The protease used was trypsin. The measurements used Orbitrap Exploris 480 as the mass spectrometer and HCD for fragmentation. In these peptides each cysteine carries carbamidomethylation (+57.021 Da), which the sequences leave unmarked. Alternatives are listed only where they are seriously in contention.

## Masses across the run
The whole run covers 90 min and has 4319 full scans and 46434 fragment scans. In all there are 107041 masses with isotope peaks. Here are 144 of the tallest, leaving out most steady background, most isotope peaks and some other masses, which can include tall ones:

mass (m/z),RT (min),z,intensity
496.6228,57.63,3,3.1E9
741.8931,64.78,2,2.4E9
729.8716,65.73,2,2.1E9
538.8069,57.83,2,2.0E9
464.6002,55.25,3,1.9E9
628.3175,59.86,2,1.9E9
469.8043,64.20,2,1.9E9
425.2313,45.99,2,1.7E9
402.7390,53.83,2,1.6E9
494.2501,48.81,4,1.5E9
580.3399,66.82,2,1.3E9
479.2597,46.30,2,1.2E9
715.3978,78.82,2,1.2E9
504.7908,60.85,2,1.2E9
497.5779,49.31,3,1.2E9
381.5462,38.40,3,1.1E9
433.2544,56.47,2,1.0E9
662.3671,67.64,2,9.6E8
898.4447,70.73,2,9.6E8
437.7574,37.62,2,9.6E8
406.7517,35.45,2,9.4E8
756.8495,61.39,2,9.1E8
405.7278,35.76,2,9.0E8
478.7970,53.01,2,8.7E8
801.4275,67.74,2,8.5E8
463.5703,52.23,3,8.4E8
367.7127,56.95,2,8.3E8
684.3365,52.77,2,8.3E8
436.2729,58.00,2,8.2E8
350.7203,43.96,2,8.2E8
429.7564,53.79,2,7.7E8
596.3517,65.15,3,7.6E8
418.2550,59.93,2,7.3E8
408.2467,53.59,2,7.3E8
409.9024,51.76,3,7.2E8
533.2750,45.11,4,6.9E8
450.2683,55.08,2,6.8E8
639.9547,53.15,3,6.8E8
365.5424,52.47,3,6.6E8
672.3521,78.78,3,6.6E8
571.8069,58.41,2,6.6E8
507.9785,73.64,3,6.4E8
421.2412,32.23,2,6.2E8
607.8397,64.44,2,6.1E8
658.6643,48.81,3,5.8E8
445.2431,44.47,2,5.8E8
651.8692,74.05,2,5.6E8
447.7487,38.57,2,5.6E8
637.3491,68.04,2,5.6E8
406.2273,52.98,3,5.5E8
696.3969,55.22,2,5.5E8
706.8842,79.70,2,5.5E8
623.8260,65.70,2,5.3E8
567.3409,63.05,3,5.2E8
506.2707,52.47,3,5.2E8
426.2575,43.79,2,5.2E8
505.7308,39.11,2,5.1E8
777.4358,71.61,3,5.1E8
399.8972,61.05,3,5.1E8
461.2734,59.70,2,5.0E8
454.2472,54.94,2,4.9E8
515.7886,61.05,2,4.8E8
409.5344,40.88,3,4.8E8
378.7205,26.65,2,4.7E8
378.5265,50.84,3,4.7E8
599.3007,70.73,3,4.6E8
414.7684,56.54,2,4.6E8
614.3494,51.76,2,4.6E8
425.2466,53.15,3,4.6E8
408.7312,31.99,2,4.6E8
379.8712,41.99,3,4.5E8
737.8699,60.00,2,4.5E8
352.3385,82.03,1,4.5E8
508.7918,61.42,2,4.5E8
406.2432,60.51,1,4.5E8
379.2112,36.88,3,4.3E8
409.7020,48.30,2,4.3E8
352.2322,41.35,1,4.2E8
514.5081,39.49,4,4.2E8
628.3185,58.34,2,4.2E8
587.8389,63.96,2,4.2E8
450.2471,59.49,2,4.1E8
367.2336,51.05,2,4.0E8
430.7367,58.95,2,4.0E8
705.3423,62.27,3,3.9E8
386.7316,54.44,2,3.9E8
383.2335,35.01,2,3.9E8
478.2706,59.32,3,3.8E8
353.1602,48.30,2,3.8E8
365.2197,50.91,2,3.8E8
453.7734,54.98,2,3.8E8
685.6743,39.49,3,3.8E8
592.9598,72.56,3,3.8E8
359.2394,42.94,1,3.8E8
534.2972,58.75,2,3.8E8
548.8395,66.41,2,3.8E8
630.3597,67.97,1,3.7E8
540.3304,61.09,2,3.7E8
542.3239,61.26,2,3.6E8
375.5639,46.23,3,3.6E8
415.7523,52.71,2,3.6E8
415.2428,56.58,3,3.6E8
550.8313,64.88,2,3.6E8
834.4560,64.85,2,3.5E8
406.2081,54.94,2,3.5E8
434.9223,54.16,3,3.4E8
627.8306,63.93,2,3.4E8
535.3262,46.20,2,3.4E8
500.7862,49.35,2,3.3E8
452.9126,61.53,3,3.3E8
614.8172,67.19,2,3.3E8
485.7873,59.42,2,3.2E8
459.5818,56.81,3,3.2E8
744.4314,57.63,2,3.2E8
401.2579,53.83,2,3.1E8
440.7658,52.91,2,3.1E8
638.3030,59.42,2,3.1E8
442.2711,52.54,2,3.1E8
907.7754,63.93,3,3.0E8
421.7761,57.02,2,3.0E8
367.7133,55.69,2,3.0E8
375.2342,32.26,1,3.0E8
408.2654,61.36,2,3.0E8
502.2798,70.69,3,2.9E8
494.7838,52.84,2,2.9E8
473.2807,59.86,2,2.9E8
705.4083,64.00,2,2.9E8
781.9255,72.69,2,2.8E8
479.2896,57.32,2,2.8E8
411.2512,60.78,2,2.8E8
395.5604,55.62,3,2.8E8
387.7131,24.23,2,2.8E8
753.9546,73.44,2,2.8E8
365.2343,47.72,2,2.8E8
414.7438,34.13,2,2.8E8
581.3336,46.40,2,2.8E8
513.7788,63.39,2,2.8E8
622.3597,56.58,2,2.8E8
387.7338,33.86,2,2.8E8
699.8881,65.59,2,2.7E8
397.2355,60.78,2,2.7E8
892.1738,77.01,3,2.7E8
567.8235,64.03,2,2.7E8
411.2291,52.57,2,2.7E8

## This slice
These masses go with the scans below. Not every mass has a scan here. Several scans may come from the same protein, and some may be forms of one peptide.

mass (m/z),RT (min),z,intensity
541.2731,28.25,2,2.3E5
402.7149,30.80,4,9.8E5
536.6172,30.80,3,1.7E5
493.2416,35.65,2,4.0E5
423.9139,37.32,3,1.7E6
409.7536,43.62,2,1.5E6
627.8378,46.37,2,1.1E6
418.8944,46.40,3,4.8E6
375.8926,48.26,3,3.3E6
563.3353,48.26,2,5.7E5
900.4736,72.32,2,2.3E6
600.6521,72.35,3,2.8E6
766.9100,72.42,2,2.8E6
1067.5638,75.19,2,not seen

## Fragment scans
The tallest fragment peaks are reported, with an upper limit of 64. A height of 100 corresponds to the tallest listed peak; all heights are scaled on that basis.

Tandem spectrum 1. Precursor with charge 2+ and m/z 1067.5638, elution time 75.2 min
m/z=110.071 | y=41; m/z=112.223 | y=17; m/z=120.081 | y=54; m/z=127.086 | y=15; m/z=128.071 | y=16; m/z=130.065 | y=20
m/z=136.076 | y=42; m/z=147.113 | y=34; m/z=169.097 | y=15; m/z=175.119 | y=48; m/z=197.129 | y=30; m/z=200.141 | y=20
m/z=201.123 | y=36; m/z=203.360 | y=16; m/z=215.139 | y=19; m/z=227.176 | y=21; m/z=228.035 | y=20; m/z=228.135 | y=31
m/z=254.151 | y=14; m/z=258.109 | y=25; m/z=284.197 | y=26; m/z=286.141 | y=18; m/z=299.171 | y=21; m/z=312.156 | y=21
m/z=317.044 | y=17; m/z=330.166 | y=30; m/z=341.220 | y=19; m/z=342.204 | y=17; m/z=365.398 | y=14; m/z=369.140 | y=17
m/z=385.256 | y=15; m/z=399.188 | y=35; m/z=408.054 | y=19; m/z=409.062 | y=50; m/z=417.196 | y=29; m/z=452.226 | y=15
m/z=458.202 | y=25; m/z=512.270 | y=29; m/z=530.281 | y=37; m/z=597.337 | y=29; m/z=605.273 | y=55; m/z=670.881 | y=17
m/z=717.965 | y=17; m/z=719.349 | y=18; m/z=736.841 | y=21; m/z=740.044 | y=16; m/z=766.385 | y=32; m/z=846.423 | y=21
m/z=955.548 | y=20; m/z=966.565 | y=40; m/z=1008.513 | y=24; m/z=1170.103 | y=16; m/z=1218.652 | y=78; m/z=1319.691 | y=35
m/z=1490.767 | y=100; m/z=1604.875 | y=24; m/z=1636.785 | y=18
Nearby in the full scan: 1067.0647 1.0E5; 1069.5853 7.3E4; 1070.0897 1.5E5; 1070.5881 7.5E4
Peptide call: SLTDLIGNTPLLELSNYNR as its M+1 isotope (0.99)
Peak annotations: 1490.767 y13, 1218.652 y10, 175.119 y1, 136.076 imm(Y), 530.281 b5, 201.123 b2, 399.188 b4-18, 1319.691 y11, 766.385 y6, 330.166 int(LTD), 512.270 b5-18, 417.196 b4, 284.197 int(LIG), 1008.513 y8, 312.156 int(LTD-18), 342.204 int(DLI), 452.226 y3

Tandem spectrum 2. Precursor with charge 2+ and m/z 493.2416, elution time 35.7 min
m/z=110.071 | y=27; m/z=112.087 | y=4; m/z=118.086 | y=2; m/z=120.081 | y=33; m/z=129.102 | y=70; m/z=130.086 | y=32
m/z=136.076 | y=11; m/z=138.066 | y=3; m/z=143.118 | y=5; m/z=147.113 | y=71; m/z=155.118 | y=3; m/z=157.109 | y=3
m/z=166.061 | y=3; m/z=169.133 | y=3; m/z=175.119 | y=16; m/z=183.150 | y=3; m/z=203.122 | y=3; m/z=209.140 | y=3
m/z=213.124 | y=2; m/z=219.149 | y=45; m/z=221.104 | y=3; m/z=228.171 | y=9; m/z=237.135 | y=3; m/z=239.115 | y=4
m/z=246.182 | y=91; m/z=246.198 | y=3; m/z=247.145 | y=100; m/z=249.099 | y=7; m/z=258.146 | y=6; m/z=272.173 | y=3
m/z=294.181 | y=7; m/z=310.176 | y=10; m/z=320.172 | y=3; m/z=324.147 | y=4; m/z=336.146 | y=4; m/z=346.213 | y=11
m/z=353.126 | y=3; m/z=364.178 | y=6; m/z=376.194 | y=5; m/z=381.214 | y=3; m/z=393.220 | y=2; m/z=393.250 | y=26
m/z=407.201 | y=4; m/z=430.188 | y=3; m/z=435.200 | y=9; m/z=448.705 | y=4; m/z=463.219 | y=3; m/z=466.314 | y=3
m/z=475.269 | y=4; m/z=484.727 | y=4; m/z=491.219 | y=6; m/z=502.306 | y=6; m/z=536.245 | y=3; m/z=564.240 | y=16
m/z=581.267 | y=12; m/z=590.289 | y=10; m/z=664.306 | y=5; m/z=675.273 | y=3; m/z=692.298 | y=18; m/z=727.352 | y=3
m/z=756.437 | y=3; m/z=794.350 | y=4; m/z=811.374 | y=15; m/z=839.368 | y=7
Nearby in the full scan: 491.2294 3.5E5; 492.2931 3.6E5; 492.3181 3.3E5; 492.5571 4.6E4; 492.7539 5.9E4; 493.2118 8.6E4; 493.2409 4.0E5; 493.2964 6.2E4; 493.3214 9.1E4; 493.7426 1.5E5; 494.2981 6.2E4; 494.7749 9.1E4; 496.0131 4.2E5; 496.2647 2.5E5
Peptide call: RYDEQFK (0.99)
Peak annotations: 147.113 y1, 129.102 y1-18, 120.081 imm(F), 130.086 y1-17, 692.298 b5, 564.240 b4, 811.374 a6, 136.076 imm(Y), 435.200 b3, 839.368 b6, 294.181 y2, 664.306 a5, 112.087 imm(R-17), 484.727 p-17^2+, 407.201 a3, 320.172 b2, 675.273 b5-17, 536.245 a4

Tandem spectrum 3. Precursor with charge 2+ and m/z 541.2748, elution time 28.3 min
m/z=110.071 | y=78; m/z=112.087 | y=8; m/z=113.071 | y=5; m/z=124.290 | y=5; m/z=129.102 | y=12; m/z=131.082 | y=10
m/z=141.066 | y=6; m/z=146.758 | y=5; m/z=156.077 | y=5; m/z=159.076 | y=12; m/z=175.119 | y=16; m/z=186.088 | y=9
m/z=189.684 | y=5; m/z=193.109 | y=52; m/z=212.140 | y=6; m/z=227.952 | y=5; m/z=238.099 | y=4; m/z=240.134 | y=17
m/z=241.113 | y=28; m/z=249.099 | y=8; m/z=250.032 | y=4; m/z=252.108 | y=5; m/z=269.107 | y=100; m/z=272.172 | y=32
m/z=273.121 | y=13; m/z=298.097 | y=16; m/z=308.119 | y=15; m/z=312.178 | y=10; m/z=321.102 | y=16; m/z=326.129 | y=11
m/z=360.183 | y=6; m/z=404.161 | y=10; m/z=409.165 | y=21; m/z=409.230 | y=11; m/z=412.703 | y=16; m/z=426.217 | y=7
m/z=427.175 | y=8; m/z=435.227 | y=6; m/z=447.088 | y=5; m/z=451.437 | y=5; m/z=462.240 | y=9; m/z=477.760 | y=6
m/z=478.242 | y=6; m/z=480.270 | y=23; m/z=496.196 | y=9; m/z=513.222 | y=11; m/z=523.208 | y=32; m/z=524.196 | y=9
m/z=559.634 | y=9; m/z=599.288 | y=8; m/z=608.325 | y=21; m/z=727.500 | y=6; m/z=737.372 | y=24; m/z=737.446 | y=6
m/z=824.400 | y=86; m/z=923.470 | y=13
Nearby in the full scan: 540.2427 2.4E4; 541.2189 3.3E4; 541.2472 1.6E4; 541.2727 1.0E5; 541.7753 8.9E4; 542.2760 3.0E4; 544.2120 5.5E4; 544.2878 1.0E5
Peptide call: GTVSEQAHPR (0.99)
Peak annotations: 824.400 y7, 110.071 imm(H), 272.172 y2, 737.372 y6, 480.270 y4, 608.325 y5, 240.134 b3-18, 175.119 y1, 412.703 y7^2+, 923.470 y8, 159.076 b2, 409.230 y3, 131.082 a2, 462.240 y8^2+, 112.087 imm(R-17), 141.066 b2-18, 360.183 y6-18^2+

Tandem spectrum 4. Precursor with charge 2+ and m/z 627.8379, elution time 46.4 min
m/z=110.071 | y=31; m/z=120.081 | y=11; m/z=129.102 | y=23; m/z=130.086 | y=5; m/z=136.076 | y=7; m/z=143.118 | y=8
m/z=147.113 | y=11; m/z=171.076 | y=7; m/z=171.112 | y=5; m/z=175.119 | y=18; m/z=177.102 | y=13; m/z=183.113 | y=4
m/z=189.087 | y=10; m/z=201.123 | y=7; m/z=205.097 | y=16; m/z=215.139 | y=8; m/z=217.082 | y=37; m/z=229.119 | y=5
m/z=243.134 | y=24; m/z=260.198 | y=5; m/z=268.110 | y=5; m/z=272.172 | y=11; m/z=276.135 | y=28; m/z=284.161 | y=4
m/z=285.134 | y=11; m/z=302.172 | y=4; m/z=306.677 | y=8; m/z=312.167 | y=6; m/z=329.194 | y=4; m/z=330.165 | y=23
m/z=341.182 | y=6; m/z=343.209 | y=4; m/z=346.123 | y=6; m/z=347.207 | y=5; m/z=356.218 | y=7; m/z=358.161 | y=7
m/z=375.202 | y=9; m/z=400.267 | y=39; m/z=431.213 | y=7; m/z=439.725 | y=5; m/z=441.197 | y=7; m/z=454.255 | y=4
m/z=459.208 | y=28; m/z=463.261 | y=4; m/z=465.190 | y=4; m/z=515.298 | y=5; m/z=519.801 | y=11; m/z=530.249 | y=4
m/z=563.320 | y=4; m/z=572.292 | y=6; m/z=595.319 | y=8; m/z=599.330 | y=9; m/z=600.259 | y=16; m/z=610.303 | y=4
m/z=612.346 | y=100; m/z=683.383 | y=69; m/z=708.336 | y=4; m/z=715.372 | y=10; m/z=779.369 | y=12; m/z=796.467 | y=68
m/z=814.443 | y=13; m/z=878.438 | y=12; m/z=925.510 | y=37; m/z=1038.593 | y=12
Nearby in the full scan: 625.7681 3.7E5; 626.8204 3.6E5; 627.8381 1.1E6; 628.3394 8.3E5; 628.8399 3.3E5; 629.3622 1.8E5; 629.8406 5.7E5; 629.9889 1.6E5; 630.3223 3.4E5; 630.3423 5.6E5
Peptide call: TDLELAPDKPR (0.99)
Peak annotations: 612.346 y5, 683.383 y6, 796.467 y7, 400.267 y3, 925.510 y8, 217.082 b2, 459.208 b4, 243.134 int(LE), 330.165 b3, 175.119 y1, 1038.593 y9, 272.172 y2, 519.801 y9^2+, 189.087 a2, 215.139 int(LE-28), 306.677 y5^2+, 595.319 y5-17, 358.161 int(DLE), 431.213 a4, 356.218 int(LEL), 201.123 int(DL-28), 441.197 b4-18, 572.292 b5, 341.182 int(PDK), 515.298 y4, 229.119 int(DL), 463.261 y8^2+, 454.255 y8-18^2+, 302.172 a3

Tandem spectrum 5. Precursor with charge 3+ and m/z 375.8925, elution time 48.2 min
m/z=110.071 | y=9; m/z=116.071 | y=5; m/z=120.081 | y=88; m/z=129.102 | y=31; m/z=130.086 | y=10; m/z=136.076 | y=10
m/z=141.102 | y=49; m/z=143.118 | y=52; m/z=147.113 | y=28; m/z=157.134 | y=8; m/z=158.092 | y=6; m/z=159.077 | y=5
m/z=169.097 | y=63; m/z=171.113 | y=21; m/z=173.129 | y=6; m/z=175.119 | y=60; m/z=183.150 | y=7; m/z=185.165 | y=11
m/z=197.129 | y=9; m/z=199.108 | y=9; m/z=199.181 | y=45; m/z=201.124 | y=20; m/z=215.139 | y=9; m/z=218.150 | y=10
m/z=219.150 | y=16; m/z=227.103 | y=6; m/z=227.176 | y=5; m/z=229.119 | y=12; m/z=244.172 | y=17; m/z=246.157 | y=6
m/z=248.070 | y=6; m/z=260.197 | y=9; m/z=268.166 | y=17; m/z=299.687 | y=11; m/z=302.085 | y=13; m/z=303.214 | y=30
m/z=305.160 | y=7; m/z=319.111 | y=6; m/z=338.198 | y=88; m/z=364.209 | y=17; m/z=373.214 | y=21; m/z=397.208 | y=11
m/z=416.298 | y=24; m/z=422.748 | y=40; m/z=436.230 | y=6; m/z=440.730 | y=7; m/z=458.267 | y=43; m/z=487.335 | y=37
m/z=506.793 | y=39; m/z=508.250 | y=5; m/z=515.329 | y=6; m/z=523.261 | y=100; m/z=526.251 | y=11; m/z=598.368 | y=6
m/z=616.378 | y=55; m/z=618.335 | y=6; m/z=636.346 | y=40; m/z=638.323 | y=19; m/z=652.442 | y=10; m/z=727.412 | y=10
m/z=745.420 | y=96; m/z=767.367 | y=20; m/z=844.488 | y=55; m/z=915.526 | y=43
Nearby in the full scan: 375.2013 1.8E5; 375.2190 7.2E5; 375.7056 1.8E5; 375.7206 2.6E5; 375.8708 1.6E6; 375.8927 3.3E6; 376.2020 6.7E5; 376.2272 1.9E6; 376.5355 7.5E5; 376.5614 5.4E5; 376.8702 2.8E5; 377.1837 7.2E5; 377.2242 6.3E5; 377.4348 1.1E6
Peptide call: ALEVPEAIRK (0.90)
Peak annotations: 616.378 y5, 487.335 y4, 129.102 y1-18, 303.214 y2, 147.113 y1, 416.298 y3, 244.172 y4^2+, 299.687 y5-18^2+, 130.086 y1-17, 157.134 a2, 598.368 y5-18

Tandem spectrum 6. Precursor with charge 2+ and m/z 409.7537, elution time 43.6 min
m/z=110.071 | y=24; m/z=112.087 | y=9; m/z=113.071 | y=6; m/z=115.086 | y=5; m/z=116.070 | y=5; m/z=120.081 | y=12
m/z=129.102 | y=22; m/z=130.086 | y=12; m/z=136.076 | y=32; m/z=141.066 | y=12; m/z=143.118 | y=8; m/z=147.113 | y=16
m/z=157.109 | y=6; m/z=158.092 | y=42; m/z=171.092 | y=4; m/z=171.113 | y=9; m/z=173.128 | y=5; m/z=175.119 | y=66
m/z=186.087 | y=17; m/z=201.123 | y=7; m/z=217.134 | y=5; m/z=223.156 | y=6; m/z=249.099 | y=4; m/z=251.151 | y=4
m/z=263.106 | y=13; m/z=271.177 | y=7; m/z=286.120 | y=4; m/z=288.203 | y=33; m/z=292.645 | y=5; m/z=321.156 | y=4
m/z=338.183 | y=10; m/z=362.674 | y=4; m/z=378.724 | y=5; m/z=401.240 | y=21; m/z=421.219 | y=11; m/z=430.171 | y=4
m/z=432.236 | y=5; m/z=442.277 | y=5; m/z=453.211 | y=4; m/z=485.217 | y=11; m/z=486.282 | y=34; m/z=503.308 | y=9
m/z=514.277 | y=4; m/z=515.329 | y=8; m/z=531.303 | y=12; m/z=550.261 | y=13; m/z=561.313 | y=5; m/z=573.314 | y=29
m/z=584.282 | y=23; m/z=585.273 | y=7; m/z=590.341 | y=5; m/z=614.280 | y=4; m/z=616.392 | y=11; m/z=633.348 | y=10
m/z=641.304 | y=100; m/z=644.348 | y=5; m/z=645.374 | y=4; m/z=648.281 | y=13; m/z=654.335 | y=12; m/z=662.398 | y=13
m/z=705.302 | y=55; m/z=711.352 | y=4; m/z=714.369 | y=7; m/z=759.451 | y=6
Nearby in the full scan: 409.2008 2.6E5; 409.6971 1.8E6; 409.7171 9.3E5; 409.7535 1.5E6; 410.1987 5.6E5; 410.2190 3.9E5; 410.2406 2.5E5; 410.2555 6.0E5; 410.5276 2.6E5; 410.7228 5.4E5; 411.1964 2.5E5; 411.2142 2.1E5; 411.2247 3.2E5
Peptide call: RFGAVLR (0.98)
Peak annotations: 175.119 y1, 158.092 y1-17, 288.203 y2, 401.240 p-17^2+, 662.398 y6, 120.081 imm(F), 531.303 b5, 112.087 imm(R-17), 503.308 a5, 515.329 y5, 271.177 y2-17, 157.109 y1-18, 432.236 b4, 645.374 y6-17, 514.277 b5-17

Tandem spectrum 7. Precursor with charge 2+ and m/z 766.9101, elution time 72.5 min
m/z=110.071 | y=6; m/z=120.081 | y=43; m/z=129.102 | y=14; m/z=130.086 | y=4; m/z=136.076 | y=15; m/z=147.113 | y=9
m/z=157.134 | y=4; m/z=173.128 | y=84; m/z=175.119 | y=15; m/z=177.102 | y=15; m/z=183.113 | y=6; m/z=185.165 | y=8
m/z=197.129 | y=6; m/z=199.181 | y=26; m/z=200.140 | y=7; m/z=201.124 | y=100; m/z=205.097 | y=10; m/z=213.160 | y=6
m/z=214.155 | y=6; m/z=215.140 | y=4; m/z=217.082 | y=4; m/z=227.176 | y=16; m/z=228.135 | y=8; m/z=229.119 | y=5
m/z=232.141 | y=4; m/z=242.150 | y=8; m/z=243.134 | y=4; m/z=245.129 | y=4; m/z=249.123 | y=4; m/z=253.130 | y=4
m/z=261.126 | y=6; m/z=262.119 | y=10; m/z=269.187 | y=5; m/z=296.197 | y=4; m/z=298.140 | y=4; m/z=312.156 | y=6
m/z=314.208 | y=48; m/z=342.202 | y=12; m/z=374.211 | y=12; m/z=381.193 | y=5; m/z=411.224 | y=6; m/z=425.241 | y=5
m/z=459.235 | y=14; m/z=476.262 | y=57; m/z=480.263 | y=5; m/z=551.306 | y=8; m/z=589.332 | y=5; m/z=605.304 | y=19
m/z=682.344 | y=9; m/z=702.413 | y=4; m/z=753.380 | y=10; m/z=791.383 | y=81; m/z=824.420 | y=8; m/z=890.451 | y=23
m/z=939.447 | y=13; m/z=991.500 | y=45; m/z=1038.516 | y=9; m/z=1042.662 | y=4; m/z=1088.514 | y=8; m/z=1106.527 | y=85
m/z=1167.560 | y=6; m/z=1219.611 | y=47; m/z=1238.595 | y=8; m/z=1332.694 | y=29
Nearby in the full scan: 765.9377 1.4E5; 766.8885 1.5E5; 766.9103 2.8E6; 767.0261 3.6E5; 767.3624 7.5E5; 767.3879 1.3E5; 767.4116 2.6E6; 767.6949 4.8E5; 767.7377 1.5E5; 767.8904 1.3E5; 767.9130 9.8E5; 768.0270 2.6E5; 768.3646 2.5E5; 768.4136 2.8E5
Peptide call: TVLIDTVWEPFGR (0.99)
Peak annotations: 201.124 b2, 1106.527 y9, 173.128 a2, 791.383 y6, 476.262 y4, 314.208 b3, 1219.611 y10, 991.500 y8, 120.081 imm(F), 1332.694 y11, 199.181 int(LI-28), 890.451 y7, 605.304 y5, 227.176 int(LI), 175.119 y1, 177.102 int(FG-28), 459.235 y4-17, 342.202 int(LID), 205.097 int(FG), 1088.514 y9-18, 185.165 int(VL-28), 183.113 b2-18, 213.160 int(VL), 229.119 int(ID), 245.129 int(PF), 217.082 int(DT), 232.141 y2, 296.197 b3-18

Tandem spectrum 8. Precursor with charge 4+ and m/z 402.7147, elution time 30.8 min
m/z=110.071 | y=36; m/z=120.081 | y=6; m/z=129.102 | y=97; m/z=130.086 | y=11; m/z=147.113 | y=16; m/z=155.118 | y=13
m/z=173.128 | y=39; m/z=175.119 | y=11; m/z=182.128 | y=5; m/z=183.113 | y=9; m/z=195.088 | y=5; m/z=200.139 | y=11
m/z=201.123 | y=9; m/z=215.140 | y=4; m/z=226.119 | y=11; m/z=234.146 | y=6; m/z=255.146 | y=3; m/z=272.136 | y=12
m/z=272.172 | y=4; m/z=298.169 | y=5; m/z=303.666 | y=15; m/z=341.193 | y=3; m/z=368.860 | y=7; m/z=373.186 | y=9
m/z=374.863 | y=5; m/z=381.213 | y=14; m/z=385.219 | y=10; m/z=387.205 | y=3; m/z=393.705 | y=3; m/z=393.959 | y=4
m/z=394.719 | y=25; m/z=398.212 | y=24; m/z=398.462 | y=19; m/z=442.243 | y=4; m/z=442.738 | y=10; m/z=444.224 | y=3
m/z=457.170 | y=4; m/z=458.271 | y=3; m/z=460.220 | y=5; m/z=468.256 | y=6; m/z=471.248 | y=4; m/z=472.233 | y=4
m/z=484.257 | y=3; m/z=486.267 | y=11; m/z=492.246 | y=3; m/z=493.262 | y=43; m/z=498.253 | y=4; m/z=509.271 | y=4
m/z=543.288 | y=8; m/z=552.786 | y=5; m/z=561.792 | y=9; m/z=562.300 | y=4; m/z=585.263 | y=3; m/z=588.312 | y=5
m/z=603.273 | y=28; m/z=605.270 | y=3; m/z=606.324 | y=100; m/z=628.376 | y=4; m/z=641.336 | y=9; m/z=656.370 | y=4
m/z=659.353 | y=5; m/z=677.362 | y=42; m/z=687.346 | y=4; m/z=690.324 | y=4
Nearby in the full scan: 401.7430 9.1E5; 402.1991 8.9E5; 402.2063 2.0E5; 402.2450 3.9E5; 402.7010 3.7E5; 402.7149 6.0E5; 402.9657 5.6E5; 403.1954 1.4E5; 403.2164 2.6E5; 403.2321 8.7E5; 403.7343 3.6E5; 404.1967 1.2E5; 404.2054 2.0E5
Peptide call: RDLTHTSRPSNAPR (0.99)
Peak annotations: 493.262 y9^2+, 110.071 imm(H), 398.212 p-18^4+, 398.462 p-17^4+, 272.136 b2, 486.267 b4, 175.119 y1, 442.738 y8^2+, 385.219 b3, 561.792 y10^2+, 641.336 y6, 468.256 b4-18, 374.863 y10^3+, 552.786 y10-18^2+, 442.243 int(TSRP), 272.172 y2, 484.257 b8^2+, 341.193 int(SRP), 458.271 a4, 255.146 y2-17

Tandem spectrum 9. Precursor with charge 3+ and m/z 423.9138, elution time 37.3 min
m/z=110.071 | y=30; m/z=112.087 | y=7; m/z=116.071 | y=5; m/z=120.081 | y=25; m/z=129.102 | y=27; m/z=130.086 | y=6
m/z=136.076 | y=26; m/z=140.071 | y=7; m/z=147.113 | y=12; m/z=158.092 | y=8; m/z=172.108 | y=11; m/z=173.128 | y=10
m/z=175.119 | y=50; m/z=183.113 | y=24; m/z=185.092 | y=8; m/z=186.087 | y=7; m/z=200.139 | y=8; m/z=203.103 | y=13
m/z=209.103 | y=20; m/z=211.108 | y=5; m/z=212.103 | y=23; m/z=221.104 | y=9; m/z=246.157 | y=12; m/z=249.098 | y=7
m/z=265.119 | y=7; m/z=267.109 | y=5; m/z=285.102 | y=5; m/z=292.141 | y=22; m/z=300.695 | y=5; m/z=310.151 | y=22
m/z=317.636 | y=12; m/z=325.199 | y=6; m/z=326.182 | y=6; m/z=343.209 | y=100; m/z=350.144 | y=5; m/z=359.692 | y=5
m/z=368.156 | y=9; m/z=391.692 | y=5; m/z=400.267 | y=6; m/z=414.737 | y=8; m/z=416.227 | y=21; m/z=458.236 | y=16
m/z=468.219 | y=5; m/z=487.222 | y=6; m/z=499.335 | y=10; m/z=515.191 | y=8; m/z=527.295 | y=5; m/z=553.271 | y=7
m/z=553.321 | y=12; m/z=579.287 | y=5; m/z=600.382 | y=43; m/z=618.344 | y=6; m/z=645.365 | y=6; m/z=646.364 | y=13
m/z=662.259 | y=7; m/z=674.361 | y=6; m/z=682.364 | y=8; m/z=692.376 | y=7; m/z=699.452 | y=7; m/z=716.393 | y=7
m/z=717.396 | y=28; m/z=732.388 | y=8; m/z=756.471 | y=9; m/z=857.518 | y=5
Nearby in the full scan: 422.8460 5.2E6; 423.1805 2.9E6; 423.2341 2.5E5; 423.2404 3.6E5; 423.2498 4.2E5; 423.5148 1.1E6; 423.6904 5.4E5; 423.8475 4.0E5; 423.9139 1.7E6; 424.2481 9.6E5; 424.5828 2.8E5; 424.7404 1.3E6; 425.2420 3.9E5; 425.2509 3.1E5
Peptide call: QVGQTGVTVRPK (0.90)
Peak annotations: 600.382 y5, 129.102 y1-18, 147.113 y1, 499.335 y4, 756.471 y7, 200.139 a2, 553.271 b6-18, 112.087 imm(R-17), 699.452 y6, 130.086 y1-17, 400.267 y3, 300.695 y5^2+, 857.518 y8, 211.108 b2-17
Likely interfering peptide: TEHM[+15.9949]FM[+15.9949]DPAR, charge 3, m/z 422.85; its peaks: 175.119 y1, 246.157 y2, 343.209 y3, 368.156 b3, 458.236 y4, 515.191 b4, 662.259 b5

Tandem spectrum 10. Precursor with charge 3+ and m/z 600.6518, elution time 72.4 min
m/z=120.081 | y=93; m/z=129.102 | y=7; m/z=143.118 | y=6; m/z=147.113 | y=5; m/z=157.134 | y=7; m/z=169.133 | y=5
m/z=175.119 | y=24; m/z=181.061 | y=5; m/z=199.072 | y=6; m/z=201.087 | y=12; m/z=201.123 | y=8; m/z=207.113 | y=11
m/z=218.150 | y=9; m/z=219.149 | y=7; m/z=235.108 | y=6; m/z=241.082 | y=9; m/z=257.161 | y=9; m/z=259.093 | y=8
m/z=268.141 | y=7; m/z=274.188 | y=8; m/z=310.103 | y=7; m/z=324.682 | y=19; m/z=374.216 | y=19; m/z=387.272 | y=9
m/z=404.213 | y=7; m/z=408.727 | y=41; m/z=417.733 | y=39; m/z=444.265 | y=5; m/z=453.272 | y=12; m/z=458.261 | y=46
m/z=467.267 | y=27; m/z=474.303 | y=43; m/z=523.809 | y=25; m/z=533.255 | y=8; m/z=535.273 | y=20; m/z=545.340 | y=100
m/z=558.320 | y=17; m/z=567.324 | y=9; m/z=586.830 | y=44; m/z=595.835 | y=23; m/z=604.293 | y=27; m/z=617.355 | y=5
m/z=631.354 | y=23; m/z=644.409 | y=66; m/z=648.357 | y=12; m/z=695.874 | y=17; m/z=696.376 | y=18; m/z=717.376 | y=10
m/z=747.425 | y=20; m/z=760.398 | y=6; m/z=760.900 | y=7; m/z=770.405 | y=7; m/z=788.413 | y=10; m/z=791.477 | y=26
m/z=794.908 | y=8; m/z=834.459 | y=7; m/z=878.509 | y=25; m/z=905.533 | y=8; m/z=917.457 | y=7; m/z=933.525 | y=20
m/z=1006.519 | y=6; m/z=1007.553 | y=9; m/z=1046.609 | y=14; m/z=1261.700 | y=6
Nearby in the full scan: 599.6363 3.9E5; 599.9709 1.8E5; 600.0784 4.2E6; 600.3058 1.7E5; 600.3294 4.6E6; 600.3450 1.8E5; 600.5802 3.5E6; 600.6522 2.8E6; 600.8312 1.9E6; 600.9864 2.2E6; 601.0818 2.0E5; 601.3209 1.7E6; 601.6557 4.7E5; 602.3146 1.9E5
Peptide call: VGNVTVEALEAIAEADAK (0.90)
Peak annotations: 604.293 y6, 717.376 y7, 788.413 y8, 218.150 y2, 201.123 y2-17, 533.255 y5, 917.457 y9, 129.102 a2, 770.405 b8, 404.213 y4, 147.113 y1

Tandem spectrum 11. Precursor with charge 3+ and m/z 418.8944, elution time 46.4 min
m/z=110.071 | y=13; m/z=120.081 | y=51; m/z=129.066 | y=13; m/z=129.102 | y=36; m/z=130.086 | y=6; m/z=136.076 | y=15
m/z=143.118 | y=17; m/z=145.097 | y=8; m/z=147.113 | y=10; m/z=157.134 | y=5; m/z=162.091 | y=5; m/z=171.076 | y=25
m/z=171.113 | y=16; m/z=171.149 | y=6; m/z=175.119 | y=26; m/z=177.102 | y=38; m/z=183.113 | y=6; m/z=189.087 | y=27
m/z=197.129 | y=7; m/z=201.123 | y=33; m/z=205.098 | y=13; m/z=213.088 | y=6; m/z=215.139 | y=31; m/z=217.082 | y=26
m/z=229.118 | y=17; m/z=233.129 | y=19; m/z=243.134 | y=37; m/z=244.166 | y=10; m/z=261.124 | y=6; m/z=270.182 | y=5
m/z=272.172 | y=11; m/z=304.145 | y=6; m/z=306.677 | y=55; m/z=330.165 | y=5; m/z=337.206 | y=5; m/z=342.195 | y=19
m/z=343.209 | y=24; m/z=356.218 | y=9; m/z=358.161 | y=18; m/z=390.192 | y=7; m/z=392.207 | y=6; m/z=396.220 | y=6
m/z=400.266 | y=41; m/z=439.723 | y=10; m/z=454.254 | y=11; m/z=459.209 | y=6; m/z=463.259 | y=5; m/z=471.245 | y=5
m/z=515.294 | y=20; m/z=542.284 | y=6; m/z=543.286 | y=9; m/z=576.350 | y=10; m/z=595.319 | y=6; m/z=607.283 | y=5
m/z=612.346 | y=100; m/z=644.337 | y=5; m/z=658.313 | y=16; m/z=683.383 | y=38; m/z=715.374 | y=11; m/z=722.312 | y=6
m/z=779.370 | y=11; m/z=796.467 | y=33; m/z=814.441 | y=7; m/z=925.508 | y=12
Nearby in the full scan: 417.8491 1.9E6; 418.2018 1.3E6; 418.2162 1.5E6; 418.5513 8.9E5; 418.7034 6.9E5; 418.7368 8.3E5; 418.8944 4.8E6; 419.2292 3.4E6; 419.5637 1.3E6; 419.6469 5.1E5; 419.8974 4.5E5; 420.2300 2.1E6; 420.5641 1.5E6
The same neutral mass as scan 4, in a different charge state and at about the same time. Shared peaks include that scan's y3, y4, y5, y5^2+, y6, y7, y8 and y8^2+.
Peptide call: TDLELAPDKPR (0.99)
Peak annotations: 612.346 y5, 306.677 y5^2+, 400.266 y3, 683.383 y6, 243.134 int(LE), 201.123 int(DL-28), 796.467 y7, 215.139 int(LE-28), 189.087 a2, 217.082 b2, 175.119 y1, 515.294 y4, 342.195 y6^2+, 358.161 int(DLE), 229.118 int(DL), 925.508 y8, 272.172 y2, 454.254 y8-18^2+, 356.218 int(LEL), 595.319 y5-17, 213.088 int(PD), 459.209 b4, 463.259 y8^2+, 471.245 int(DLEL), 330.165 b3

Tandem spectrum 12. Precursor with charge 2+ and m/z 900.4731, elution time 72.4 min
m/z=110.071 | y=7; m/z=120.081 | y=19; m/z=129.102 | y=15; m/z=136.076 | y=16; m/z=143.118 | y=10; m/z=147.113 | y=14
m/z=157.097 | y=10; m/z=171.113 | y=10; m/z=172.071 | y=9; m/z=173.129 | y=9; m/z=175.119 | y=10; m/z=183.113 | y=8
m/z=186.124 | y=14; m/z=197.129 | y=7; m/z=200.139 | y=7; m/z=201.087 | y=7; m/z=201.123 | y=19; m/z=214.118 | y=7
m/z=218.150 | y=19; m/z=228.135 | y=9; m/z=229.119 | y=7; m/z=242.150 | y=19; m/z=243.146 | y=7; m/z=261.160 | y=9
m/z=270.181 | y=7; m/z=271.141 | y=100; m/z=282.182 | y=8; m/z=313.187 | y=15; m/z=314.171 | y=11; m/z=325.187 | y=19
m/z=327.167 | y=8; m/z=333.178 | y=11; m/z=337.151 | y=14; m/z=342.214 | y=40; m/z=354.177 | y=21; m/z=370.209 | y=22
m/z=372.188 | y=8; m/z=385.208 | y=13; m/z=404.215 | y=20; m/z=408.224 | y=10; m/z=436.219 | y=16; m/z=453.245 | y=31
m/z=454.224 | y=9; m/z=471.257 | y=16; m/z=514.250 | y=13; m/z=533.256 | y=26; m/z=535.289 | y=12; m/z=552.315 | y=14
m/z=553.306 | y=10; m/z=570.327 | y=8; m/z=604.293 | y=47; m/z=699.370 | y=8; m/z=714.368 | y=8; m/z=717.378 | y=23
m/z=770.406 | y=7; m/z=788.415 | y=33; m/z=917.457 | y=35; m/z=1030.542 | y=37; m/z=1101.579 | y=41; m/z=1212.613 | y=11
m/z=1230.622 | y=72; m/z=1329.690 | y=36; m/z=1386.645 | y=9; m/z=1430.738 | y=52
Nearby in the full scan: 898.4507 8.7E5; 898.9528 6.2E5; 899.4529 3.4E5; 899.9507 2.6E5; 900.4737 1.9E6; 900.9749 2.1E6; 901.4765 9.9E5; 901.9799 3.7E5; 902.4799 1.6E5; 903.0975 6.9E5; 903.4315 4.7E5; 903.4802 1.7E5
The same neutral mass as scan 10, in a different charge state and at about the same time. Shared peaks include scan 10's y1, y2, y4, y5, y6, y7, y8 and y9.
Peptide call: VGNVTVEALEAIAEADAK (0.99)
Peak annotations: 271.141 b3, 1230.622 y12, 1430.738 y14, 604.293 y6, 1101.579 y11, 342.214 a4, 1030.542 y10, 1329.690 y13, 917.457 y9, 788.415 y8, 453.245 b5-18, 533.256 y5, 717.378 y7, 370.209 b4, 404.215 y4, 218.150 y2, 201.123 y2-17, 471.257 b5, 129.102 a2, 186.124 int(NV-28), 147.113 y1, 552.315 b6-18, 385.208 int(ALEA), 333.178 y3, 1212.613 y12-18, 314.171 int(EAL), 157.097 b2, 172.071 int(GN), 372.188 int(GNVT), 699.370 b7, 570.327 b6, 214.118 int(NV), 243.146 a3, 201.087 int(EA), 770.406 b8, 229.119 int(VE), 200.139 y2-18

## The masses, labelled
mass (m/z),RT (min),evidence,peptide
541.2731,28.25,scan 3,GTVSEQAHPR
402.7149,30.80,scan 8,RDLTHTSRPSNAPR
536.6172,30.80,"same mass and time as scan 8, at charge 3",RDLTHTSRPSNAPR
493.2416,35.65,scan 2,RYDEQFK
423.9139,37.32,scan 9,QVGQTGVTVRPK
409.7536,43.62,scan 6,RFGAVLR
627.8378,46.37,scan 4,TDLELAPDKPR
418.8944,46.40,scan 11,TDLELAPDKPR
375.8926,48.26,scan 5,ALEVPEAIRK
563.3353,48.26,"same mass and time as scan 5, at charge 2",ALEVPEAIRK
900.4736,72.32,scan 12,VGNVTVEALEAIAEADAK
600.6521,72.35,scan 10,VGNVTVEALEAIAEADAK
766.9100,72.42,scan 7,TVLIDTVWEPFGR
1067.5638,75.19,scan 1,SLTDLIGNTPLLELSNYNR as its M+1 isotope